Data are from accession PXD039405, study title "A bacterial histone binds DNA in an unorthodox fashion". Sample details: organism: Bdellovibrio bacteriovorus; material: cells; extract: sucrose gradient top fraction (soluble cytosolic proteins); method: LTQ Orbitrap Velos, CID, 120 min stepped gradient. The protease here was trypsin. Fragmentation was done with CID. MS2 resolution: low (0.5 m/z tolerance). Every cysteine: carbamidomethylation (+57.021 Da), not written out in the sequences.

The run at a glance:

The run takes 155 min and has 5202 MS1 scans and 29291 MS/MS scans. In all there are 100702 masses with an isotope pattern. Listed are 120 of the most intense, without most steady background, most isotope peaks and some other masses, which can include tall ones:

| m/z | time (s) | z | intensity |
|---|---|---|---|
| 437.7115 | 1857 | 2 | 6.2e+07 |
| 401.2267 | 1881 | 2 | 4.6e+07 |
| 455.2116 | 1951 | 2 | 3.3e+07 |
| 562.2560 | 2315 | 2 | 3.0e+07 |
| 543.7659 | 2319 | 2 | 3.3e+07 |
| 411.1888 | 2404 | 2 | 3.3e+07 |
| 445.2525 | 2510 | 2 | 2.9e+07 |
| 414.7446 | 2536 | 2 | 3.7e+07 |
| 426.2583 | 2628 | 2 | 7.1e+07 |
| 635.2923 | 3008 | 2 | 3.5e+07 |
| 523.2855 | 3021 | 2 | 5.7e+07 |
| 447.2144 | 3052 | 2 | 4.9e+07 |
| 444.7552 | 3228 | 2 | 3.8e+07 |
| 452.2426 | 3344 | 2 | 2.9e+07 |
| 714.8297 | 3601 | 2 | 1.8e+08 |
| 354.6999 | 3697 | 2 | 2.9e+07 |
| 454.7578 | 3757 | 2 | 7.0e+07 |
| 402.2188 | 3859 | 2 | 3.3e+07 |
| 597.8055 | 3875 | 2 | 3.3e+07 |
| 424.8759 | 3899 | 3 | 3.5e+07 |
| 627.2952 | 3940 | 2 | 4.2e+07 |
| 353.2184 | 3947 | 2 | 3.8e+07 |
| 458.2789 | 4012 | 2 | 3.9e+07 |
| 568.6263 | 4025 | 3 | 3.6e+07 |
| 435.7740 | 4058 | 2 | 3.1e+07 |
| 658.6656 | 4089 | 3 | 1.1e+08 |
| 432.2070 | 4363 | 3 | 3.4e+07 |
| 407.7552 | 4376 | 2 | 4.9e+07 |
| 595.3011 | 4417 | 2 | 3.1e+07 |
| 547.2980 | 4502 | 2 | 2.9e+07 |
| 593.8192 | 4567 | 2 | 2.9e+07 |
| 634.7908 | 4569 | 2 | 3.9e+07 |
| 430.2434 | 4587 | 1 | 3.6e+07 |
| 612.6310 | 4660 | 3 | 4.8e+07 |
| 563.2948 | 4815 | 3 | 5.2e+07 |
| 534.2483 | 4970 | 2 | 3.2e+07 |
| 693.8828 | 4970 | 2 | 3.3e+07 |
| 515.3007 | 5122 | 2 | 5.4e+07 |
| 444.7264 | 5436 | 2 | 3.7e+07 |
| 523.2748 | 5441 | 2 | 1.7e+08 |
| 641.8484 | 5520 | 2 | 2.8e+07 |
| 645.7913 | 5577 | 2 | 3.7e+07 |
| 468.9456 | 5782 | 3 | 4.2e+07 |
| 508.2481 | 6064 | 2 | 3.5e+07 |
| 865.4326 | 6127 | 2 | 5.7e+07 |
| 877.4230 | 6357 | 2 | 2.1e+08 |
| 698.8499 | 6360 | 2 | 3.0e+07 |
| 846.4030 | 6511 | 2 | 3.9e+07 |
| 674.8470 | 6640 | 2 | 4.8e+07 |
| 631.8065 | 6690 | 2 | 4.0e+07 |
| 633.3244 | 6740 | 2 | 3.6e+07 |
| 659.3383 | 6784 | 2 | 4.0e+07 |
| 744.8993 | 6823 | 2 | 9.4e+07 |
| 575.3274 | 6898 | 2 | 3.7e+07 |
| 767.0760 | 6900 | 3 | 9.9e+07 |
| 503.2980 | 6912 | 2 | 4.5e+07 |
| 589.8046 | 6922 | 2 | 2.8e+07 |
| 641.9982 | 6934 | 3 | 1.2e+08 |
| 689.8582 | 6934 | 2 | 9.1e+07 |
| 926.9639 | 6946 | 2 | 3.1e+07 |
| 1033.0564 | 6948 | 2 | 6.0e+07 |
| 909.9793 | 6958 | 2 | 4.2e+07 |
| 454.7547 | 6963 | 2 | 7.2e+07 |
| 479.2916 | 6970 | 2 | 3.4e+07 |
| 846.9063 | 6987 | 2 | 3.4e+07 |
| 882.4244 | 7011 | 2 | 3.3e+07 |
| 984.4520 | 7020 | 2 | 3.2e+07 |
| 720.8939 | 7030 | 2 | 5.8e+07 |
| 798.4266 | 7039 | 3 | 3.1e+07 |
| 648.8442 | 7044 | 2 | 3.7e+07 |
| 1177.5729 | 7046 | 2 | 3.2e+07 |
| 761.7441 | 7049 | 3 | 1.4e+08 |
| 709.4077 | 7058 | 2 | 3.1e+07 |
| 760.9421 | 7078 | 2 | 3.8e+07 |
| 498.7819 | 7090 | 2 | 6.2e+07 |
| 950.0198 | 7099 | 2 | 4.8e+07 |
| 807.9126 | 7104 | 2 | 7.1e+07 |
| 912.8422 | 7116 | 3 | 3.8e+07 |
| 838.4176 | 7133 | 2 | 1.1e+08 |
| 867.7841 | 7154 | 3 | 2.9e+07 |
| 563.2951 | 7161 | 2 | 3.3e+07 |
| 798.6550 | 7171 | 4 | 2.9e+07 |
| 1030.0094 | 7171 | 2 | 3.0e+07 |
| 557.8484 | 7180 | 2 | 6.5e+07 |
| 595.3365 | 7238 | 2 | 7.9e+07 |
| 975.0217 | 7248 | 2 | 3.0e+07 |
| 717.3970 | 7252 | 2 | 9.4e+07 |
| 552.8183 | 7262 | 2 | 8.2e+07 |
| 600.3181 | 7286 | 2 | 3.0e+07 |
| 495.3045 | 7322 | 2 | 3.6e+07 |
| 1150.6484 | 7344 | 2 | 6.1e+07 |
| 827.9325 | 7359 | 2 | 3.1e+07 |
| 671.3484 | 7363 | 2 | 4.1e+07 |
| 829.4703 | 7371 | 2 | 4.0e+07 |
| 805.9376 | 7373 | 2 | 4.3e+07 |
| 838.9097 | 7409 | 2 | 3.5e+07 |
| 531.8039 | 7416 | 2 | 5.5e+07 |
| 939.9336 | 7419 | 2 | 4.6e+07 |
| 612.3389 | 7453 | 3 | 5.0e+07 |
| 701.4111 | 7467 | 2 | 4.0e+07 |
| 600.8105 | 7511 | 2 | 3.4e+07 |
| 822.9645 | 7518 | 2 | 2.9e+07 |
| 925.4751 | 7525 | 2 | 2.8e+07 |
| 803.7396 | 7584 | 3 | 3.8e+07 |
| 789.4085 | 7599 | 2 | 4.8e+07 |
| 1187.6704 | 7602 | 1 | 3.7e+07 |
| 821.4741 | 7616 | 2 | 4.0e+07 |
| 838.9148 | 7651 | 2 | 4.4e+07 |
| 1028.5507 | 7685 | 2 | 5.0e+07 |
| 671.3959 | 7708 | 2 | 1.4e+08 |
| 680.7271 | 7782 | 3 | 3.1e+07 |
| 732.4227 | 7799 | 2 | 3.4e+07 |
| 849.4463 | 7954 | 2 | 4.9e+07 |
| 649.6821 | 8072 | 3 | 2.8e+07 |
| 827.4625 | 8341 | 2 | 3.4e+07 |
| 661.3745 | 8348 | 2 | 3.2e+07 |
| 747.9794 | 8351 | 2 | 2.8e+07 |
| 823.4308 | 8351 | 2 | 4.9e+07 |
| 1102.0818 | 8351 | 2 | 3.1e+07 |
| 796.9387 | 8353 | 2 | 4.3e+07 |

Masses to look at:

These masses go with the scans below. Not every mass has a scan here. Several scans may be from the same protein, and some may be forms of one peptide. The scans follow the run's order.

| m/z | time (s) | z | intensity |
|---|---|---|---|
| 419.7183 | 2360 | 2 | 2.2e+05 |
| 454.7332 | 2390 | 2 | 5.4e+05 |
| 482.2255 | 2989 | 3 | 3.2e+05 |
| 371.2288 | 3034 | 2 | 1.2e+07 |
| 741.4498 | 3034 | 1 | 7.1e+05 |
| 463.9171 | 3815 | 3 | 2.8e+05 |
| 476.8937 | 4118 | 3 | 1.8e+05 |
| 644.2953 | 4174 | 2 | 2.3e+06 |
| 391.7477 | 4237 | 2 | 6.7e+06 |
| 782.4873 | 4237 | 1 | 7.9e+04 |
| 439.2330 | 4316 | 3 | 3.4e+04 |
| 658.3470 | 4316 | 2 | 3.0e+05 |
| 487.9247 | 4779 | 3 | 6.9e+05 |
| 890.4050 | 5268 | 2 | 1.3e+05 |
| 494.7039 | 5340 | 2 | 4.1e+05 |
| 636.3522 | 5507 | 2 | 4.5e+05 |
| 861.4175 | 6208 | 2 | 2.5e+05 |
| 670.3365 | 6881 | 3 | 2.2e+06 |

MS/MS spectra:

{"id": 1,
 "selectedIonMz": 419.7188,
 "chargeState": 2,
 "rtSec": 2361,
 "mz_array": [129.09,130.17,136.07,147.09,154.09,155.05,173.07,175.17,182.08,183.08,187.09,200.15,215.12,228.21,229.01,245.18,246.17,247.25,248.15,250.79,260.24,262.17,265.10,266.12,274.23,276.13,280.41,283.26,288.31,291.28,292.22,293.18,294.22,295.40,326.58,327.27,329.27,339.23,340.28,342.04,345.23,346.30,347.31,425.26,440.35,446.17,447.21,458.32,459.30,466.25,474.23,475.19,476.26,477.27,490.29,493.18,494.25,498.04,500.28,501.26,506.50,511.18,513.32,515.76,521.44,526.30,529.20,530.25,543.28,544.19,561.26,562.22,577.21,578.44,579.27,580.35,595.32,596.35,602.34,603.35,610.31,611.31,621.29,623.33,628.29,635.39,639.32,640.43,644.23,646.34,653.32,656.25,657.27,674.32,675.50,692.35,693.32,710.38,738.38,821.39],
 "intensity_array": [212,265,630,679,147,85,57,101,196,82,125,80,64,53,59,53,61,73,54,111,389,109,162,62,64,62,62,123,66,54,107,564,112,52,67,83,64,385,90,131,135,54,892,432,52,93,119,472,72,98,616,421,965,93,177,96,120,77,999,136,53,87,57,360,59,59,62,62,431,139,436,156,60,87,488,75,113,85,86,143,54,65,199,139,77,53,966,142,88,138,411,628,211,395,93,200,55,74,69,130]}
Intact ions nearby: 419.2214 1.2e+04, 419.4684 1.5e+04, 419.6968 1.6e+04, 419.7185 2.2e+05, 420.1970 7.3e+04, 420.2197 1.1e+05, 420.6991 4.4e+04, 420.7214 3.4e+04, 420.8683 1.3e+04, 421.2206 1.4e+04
Peptide matches: {"QAYESLK": "99%"}
Source protein: Release factor glutamine methyltransferase (hemK, Q6MRK8)
Fragment matches:
129.09  y1-H2O
136.07  immonium Y
147.09  y1
182.08  b2-H2O
200.15  b2
260.24  y2
329.27  y3-H2O
345.23  b3-H2O
347.31  y3
474.23  b4-H2O
476.26  y4
477.27  y4 M+1
561.26  b5-H2O
579.27  b5
580.35  b5 M+1
639.32  y5
640.43  y5 M+1
674.32  b6-H2O
675.50  b6-H2O M+1
692.35  b6
710.38  y6

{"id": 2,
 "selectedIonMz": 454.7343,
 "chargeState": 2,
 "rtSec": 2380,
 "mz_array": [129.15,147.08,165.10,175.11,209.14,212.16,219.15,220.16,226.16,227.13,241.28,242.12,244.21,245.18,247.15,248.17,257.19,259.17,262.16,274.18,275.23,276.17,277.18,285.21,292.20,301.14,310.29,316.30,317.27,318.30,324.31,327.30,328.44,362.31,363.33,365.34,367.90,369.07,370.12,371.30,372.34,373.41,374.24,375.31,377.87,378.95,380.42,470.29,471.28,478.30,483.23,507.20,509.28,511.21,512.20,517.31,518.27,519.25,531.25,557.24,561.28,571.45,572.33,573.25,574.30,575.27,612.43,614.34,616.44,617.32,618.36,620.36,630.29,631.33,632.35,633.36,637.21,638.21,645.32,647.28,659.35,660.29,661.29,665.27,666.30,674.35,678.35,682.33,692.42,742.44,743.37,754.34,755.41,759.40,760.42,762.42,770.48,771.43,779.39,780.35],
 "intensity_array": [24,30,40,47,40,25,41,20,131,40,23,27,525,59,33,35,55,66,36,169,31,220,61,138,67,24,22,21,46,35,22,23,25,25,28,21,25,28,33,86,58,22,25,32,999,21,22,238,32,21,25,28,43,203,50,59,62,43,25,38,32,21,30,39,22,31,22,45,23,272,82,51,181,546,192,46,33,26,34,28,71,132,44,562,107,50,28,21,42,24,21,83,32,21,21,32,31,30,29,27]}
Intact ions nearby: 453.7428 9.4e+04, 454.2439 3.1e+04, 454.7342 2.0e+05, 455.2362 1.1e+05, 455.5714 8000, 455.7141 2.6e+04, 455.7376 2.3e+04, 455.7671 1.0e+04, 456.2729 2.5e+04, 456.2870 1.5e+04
Peptide matches: {"GPHFPEPK": "99%"}
Source protein: Orotate phosphoribosyltransferase (pyrE, Q6MP84)
Fragment matches:
129.15  y1-H2O
147.08  y1
226.16  y2-H2O
244.21  y2
274.18  b3-H2O
292.20  b3
377.87  y6²⁺
470.29  y4
471.28  y4 M+1
518.27  b5-H2O
617.32  y5
618.36  y5 M+1
647.28  b6-H2O
665.27  b6
666.30  b6 M+1
754.34  y6
755.41  y6 M+1
762.42  b7

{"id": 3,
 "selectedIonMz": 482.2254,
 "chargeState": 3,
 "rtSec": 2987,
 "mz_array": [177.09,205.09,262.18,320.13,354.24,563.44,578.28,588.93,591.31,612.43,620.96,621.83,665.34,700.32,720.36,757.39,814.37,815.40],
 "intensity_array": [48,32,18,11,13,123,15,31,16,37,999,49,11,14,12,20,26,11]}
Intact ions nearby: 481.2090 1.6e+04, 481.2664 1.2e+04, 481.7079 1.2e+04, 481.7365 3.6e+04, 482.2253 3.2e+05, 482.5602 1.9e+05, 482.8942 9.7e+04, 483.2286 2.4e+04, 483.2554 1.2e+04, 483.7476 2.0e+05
Peptide matches: {"GFDGRGNYNM(+15.99)GLK": "90%"}
Source protein: Large ribosomal subunit protein uL5 (rplE, Q6MJ25)
Fragment matches:
177.09  a2
205.09  b2
320.13  b3
563.44  y10²⁺
620.96  y11²⁺

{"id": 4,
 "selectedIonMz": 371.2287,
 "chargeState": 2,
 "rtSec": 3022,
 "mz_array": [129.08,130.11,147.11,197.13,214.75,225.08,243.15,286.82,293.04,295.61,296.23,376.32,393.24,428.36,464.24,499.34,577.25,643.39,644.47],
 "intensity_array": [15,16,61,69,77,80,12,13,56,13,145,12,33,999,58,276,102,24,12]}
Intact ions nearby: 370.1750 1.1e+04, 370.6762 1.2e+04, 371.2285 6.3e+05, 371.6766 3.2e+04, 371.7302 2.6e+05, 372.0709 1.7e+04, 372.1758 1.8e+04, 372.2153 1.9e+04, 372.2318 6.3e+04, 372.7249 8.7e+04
Peptide matches: {"EIAPALK": "90%"}
Source protein: Large ribosomal subunit protein uL5 (rplE, Q6MJ25)
Fragment matches:
147.11  y1
214.75  y4²⁺
225.08  b2-H2O
296.23  b3-H2O
393.24  b4-H2O
428.36  y4
464.24  b5-H2O
499.34  y5
577.25  b6-H2O

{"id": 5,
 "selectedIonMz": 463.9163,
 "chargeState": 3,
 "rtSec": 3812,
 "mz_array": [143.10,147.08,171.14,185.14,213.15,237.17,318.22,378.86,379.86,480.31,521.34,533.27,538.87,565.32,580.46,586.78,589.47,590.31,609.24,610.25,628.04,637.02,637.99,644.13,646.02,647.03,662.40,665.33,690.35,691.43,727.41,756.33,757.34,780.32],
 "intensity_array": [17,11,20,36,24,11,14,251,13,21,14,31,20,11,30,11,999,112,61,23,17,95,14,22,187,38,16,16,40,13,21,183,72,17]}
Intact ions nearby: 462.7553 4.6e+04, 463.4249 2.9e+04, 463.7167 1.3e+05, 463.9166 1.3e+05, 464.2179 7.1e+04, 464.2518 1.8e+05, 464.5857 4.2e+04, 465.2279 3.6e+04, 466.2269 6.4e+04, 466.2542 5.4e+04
Peptide matches: {"VLTREEEMALAK": "99%"}
Source protein: RNA polymerase sigma factor (rp32, Q6MI57)
Fragment matches:
185.14  a2
213.15  b2
533.27  y5
580.46  y10-H2O²⁺
589.47  y10²⁺
637.02  y11-H2O²⁺
646.02  y11²⁺

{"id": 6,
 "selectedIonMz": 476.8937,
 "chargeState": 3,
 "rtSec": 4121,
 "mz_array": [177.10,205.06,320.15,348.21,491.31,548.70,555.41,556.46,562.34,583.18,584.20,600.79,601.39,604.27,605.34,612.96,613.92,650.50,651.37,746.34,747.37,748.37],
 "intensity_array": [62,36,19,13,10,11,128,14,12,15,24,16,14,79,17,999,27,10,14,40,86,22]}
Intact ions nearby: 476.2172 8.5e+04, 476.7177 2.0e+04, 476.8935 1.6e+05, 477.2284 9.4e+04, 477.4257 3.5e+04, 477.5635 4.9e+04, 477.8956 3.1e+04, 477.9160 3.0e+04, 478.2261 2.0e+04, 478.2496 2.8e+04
Relative to scan 3, the neutral mass is about 16.00 Da lighter. Shared peaks include that scan's b2. Shifted by that mass, divided by the ion's charge: scan 3's y10²⁺ to 555.41, y11²⁺ to 612.96.
Peptide matches: {"GFDGRGNYNMGLK": "90%"}
Source protein: Large ribosomal subunit protein uL5 (rplE, Q6MJ25)
Fragment matches:
177.10  a2
205.06  b2
555.41  y10²⁺
612.96  y11²⁺

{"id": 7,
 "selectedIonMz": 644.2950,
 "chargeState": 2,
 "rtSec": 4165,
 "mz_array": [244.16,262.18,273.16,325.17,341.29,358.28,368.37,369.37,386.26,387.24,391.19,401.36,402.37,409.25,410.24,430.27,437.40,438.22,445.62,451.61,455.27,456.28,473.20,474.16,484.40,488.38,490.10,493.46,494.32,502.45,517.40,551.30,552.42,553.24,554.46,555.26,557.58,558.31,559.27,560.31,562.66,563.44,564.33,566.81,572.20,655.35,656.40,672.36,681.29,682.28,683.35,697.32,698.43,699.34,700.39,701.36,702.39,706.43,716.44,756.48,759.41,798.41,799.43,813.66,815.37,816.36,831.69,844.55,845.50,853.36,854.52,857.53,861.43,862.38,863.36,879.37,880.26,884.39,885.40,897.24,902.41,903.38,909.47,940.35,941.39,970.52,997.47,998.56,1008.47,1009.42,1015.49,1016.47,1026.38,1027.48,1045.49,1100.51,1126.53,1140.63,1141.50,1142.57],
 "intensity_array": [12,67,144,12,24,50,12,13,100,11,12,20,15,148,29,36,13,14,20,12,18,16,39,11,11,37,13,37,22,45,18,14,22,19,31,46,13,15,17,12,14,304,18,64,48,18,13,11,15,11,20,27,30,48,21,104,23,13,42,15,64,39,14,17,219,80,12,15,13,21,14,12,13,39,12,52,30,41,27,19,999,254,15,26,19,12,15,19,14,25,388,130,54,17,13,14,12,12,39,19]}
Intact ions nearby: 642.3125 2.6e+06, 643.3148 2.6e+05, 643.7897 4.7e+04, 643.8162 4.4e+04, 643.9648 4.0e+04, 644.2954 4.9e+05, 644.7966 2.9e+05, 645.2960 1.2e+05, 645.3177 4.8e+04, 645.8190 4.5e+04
Peptide matches: {"SGQISNEYFDK": "99%"}
Source protein: Orotate phosphoribosyltransferase (pyrE, Q6MP84)
Fragment matches:
262.18  y2
273.16  b3
358.28  a4
386.26  b4
387.24  b4 M+1
409.25  y3
410.24  y3 M+1
473.20  b5
474.16  b5 M+1
555.26  y4-NH3
563.44  y9-H2O²⁺
683.35  y5-H2O
698.43  b7-H2O
699.34  b7-NH3
700.39  b7-NH3 M+1
701.36  y5
702.39  y5 M+1
716.44  b7
798.41  y6-NH3
799.43  y6-NH3 M+1
815.37  y6
816.36  y6 M+1
862.38  b8-NH3
863.36  b8-NH3 M+1
879.37  b8
880.26  b8 M+1
884.39  y7-H2O
902.41  y7
903.38  y7 M+1
1009.42  b9-NH3
1015.49  y8
1016.47  y8 M+1
1026.38  b9
1027.48  b9 M+1
1141.50  b10
1142.57  b10 M+1

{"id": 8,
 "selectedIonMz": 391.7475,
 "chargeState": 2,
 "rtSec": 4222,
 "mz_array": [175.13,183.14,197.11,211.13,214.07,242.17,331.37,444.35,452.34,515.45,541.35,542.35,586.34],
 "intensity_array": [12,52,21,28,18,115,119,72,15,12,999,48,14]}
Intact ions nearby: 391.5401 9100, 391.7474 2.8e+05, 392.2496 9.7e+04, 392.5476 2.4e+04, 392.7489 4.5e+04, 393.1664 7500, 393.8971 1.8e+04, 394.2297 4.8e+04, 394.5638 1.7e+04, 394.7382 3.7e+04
Peptide matches: {"AGIPLGVR": "99%"}
Source protein: Large ribosomal subunit protein uL5 (rplE, Q6MJ25)
Fragment matches:
175.13  y1
242.17  b3
331.37  y3
444.35  y4
452.34  b5
541.35  y5
542.35  y5 M+1

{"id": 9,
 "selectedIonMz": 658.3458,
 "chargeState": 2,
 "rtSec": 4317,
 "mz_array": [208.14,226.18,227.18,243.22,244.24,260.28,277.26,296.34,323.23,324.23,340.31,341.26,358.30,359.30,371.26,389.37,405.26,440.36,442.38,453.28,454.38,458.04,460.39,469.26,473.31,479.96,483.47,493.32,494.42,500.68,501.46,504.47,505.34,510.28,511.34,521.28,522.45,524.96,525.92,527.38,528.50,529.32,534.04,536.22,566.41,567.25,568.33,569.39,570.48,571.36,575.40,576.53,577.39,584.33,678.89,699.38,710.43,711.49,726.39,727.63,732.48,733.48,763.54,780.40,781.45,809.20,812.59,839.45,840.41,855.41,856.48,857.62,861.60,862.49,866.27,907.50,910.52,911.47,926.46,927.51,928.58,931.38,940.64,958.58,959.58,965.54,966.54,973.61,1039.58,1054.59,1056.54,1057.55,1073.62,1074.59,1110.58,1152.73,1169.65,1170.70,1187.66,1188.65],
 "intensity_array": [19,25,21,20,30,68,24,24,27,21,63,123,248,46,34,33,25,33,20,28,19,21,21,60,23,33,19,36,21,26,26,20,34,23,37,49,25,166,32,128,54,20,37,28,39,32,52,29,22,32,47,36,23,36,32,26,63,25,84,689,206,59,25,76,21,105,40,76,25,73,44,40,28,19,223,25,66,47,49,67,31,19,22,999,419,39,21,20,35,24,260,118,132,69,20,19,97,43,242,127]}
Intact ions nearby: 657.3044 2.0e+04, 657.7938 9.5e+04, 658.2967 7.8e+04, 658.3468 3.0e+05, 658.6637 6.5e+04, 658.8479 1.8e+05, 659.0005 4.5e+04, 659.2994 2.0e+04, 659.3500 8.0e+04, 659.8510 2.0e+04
Peptide matches: {"KNDPEPVFEIK": "99%"}
Source protein: Uncharacterized protein (Bd3832, Q6MGT9)
Fragment matches:
226.18  b2-NH3
260.28  y2
340.31  b3-H2O
341.26  b3-NH3 or b6²⁺
358.30  b3
359.30  b3 M+1
371.26  y3-H2O
389.37  y3
566.41  b5-H2O
584.33  b5
732.48  y6
733.48  y6 M+1
780.40  b7
781.45  b7 M+1
861.60  y7
862.49  y7 M+1
910.52  b8-NH3
911.47  b8-NH3 M+1
927.51  b8
928.58  b8 M+1
940.64  y8-H2O
958.58  y8
959.58  y8 M+1
1039.58  b9-NH3
1056.54  b9
1057.55  b9 M+1
1073.62  y9
1074.59  y9 M+1
1169.65  b10
1187.66  y10
1188.65  y10 M+1

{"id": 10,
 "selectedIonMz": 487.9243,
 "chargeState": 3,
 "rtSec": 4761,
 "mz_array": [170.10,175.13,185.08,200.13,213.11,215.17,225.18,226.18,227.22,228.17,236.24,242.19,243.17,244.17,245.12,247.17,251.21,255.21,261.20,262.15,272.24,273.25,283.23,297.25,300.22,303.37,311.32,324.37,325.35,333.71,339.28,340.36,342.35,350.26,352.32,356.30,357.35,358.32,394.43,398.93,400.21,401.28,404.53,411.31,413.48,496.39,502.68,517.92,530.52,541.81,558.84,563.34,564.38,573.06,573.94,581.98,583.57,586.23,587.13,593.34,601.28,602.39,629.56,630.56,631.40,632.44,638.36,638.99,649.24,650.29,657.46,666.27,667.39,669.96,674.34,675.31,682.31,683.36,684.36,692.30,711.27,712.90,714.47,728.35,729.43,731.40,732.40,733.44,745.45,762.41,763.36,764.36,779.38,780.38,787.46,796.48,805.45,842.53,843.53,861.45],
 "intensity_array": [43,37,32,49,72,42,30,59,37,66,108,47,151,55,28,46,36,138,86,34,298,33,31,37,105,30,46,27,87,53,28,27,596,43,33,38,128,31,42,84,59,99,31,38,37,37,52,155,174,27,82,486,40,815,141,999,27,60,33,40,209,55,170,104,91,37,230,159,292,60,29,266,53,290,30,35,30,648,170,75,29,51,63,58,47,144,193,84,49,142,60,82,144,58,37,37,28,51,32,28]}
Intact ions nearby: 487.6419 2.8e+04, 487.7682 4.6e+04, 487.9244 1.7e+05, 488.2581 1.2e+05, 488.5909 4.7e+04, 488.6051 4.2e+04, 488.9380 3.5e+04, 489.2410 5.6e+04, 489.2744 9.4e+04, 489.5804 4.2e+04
Peptide matches: {"WIQTHIPDPAQR": "99%"}
Source protein: ATP-dependent protease La domain protein (lon, Q6ML08)
Fragment matches:
175.13  y1
236.24  y4²⁺
272.24  a2
300.22  b2
342.35  y6²⁺
398.93  y7²⁺
400.21  a3
517.92  y9²⁺
581.98  y10²⁺
586.23  y5
638.36  y11²⁺ or a5
649.24  b5-NH3
650.29  b5-NH3 M+1
666.27  b5
667.39  b5 M+1
683.36  y6
684.36  y6 M+1
779.38  b6
780.38  b6 M+1
796.48  y7

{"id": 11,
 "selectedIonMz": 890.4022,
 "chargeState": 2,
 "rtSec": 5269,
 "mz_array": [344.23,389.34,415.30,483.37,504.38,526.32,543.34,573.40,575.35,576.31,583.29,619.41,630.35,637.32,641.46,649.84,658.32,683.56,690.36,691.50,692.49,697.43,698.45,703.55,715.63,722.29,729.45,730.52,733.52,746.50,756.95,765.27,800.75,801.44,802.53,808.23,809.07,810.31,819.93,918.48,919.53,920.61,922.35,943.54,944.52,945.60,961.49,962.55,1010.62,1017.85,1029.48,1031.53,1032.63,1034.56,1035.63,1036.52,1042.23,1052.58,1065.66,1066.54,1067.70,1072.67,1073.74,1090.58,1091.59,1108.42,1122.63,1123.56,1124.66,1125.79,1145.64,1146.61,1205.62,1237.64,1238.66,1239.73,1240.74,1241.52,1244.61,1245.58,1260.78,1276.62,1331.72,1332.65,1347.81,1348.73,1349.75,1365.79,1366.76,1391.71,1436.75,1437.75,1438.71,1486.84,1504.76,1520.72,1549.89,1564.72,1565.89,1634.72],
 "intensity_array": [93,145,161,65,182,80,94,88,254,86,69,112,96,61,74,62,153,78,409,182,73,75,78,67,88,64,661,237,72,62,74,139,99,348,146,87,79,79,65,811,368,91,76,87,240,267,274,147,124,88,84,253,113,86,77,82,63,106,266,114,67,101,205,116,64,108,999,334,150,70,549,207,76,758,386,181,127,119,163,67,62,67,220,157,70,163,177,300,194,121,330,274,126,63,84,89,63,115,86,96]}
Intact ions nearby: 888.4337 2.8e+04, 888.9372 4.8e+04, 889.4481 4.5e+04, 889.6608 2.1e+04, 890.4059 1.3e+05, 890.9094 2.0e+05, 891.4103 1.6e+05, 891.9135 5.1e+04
Peptide matches: {"SQQAQDGFVEDADLEK": "99%"}
Source protein: Uncharacterized protein (Bd0826, Q6MPM2)
Fragment matches:
344.23  b3
389.34  y3
415.30  b4
504.38  y4
526.32  b5-NH3
543.34  b5
575.35  y5
576.31  y5 M+1
619.41  y11²⁺
630.35  a6
641.46  b6-NH3
658.32  b6
683.56  y12²⁺
690.36  y6
691.50  y6 M+1
697.43  b7-H2O
698.45  b7-NH3
801.44  y7-H2O
802.53  y7-H2O M+1
918.48  y8
919.53  y8 M+1
943.54  b9-H2O
944.52  b9-NH3
961.49  b9
962.55  b9 M+1
1065.66  y9
1066.54  y9 M+1
1090.58  b10
1091.59  b10 M+1
1122.63  y10
1123.56  y10 M+1
1205.62  b11
1237.64  y11
1238.66  y11 M+1
1276.62  b12
1347.81  y12-H2O
1365.79  y12
1366.76  y12 M+1
1391.71  b13
1436.75  y13
1437.75  y13 M+1
1486.84  b14-H2O
1504.76  b14
1564.72  y14
1565.89  y14 M+1

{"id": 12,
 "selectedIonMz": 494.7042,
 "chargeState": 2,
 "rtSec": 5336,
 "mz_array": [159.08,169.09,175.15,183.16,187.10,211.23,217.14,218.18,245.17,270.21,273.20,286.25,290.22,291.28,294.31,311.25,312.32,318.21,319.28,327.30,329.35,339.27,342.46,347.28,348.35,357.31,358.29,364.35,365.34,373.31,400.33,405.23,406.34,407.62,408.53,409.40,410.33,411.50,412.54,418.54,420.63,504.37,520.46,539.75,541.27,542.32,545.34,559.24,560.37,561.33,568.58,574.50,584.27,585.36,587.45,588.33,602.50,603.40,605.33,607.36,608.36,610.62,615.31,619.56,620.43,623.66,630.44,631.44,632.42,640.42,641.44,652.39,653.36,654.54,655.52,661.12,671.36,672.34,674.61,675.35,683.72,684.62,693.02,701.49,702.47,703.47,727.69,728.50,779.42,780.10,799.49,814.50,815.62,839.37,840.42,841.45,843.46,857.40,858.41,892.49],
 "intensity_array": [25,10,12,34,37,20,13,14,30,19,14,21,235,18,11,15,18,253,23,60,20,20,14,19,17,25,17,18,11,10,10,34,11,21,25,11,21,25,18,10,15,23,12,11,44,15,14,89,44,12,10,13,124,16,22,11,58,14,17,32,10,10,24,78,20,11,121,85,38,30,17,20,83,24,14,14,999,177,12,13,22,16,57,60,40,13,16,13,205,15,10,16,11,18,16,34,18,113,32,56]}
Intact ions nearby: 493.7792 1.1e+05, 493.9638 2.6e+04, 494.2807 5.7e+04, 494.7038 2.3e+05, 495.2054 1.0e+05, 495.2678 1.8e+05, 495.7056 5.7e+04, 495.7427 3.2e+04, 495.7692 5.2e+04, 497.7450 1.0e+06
Peptide matches: {"MWSFM(+15.99)DR": "98%"}
Source protein: Large ribosomal subunit protein uL5 (rplE, Q6MJ25)
Fragment matches:
159.08  immonium W
290.22  y2 or a2
318.21  b2
405.23  b3
406.34  b3 M+1
584.27  y4
585.36  y4 M+1
653.36  y5-H2O
654.54  y5-H2O M+1
671.36  y5
672.34  y5 M+1
857.40  y6
858.41  y6 M+1

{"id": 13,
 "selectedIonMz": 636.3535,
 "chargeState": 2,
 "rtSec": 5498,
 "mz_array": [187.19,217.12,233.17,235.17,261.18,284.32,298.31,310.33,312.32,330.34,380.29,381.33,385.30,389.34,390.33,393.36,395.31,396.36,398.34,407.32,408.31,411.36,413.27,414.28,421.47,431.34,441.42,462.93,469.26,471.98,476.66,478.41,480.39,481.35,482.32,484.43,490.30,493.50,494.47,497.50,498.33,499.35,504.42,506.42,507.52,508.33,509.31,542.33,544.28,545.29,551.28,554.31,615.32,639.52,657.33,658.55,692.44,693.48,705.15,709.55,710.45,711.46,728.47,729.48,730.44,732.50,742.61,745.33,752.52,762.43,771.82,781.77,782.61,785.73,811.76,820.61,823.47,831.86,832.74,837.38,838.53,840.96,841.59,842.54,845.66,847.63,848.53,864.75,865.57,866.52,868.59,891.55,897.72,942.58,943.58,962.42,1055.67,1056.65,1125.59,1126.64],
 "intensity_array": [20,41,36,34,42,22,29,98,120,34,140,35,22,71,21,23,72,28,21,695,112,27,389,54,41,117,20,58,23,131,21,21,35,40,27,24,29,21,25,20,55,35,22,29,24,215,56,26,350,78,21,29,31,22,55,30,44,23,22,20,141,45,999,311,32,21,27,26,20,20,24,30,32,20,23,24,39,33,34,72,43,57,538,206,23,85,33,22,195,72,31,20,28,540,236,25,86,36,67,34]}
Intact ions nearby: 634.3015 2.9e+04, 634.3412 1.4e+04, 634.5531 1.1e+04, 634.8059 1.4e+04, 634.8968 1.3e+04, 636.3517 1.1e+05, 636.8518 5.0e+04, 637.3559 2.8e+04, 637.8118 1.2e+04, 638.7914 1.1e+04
Peptide matches: {"DTLTILAHPYK": "99%"}
Source protein: Uncharacterized protein (Bd3832, Q6MGT9)
Fragment matches:
217.12  b2
310.33  y2
312.32  b3-H2O
330.34  b3
407.32  y3
408.31  y3 M+1
413.27  b4-H2O
431.34  b4
471.98  y8²⁺
544.28  y4 or b5
615.32  y5
639.52  b6-H2O
710.45  b7-H2O
728.47  y6
729.48  y6 M+1
841.59  y7
842.54  y7 M+1
847.63  b8-H2O
848.53  b8-H2O M+1
865.57  b8
866.52  b8 M+1
942.58  y8
943.58  y8 M+1
1055.67  y9
1056.65  y9 M+1
1125.59  b10
1126.64  b10 M+1

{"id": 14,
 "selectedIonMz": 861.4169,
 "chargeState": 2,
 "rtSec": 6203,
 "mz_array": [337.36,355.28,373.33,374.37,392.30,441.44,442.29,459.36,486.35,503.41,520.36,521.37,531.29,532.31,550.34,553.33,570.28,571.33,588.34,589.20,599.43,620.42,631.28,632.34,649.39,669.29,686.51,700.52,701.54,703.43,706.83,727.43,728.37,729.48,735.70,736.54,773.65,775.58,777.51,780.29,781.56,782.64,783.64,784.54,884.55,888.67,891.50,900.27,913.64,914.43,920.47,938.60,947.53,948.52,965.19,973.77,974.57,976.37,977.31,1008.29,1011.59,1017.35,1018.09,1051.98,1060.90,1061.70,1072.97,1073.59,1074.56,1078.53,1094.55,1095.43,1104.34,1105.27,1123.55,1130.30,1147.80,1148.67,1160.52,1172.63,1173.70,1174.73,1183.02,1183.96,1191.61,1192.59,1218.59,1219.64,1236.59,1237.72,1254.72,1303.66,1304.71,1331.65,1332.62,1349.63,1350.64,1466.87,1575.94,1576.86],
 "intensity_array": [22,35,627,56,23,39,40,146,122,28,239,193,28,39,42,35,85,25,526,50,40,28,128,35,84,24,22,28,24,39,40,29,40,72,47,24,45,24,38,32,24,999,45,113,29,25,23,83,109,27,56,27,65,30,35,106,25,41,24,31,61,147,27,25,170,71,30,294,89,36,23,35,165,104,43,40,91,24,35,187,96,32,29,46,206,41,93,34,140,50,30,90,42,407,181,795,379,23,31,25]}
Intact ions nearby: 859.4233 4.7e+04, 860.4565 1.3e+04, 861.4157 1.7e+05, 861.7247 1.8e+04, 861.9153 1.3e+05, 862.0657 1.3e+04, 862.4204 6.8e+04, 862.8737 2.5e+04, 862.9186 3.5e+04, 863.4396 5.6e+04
Peptide matches: {"GTPYMVCEGQIIPEK": "99%"}
Source protein: ATP-dependent protease La domain protein (lon, Q6ML08)
Fragment matches:
355.28  y3-H2O
373.33  y3
374.37  y3 M+1
486.35  y4
532.31  b5-H2O
550.34  b5
599.43  y5
631.28  b6-H2O
649.39  b6
727.43  y6
782.64  y13²⁺
784.54  y7
913.64  y8
920.47  b8-H2O
1073.59  y9
1074.56  y9 M+1
1123.55  b10
1172.63  y10
1173.70  y10 M+1
1218.59  b11-H2O
1236.59  b11
1237.72  b11 M+1
1303.66  y11
1304.71  y11 M+1
1331.65  b12-H2O
1349.63  b12
1350.64  b12 M+1
1466.87  y12

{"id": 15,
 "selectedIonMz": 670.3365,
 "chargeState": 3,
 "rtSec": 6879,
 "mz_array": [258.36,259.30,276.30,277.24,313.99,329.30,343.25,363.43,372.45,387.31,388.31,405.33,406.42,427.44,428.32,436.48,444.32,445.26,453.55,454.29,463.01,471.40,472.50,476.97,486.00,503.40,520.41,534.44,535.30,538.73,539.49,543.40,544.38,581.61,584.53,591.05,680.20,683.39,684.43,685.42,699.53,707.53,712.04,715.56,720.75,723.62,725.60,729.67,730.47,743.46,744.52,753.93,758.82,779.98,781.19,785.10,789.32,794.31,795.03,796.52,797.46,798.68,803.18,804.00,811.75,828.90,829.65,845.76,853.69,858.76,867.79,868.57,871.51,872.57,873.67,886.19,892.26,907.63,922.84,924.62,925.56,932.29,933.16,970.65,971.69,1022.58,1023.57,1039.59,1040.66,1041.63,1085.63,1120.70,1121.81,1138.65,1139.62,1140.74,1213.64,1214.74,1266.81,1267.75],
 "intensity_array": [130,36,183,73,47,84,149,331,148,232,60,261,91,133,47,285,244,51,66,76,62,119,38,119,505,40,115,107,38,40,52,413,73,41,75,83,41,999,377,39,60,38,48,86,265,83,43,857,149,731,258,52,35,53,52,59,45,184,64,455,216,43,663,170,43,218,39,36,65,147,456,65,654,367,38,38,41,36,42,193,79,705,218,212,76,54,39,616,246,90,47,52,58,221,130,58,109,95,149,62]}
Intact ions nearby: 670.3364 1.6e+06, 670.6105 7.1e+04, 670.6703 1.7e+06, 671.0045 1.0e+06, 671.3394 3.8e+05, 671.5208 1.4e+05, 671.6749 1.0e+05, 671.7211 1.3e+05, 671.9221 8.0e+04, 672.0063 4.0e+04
Peptide matches: unknown

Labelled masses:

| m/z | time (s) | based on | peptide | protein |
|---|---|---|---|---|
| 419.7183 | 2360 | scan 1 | QAYESLK | hemK |
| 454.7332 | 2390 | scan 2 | GPHFPEPK | pyrE |
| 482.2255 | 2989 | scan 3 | GFDGRGNYNM(+15.99)GLK | rplE |
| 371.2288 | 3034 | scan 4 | EIAPALK | rplE |
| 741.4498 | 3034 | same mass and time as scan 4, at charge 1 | EIAPALK | rplE |
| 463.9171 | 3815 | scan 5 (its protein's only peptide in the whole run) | VLTREEEMALAK | rp32 (rests on one peptide) |
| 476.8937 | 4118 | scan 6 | GFDGRGNYNMGLK | rplE |
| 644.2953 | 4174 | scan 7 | SGQISNEYFDK | pyrE |
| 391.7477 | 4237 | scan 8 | AGIPLGVR | rplE |
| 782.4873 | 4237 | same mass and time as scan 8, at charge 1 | AGIPLGVR | rplE |
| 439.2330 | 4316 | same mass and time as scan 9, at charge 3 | KNDPEPVFEIK | Uncharacterized protein (Q6MGT9) |
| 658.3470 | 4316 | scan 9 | KNDPEPVFEIK | Uncharacterized protein (Q6MGT9) |
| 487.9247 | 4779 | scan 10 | WIQTHIPDPAQR | lon |
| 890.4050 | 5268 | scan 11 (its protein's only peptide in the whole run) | SQQAQDGFVEDADLEK | Uncharacterized protein (Q6MPM2) (rests on one peptide) |
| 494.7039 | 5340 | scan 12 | MWSFM(+15.99)DR | rplE |
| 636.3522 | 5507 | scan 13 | DTLTILAHPYK | Uncharacterized protein (Q6MGT9) |
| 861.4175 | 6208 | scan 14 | GTPYMVCEGQIIPEK | lon |
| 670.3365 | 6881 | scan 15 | unknown | - |

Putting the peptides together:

- Scans 2 and 7: 2 peptides of Orotate phosphoribosyltransferase (pyrE, Q6MP84). These scans cover residues 32-42 and 155-162 of its 179 residues.
- Scans 3, 4, 6, 8 and 12: 4 peptides of Large ribosomal subunit protein uL5 (rplE, Q6MJ25). These scans cover residues 11-17, 81-88, 96-102 and 121-133 of its 179 residues.
- Scans 9 and 13: 2 peptides of Uncharacterized protein (Bd3832, Q6MGT9). These scans cover residues 147-157 and 357-367 of its 403 residues.
- Scans 10 and 14: 2 peptides of ATP-dependent protease La domain protein (lon, Q6ML08). These scans cover residues 104-118 and 139-150 of its 205 residues.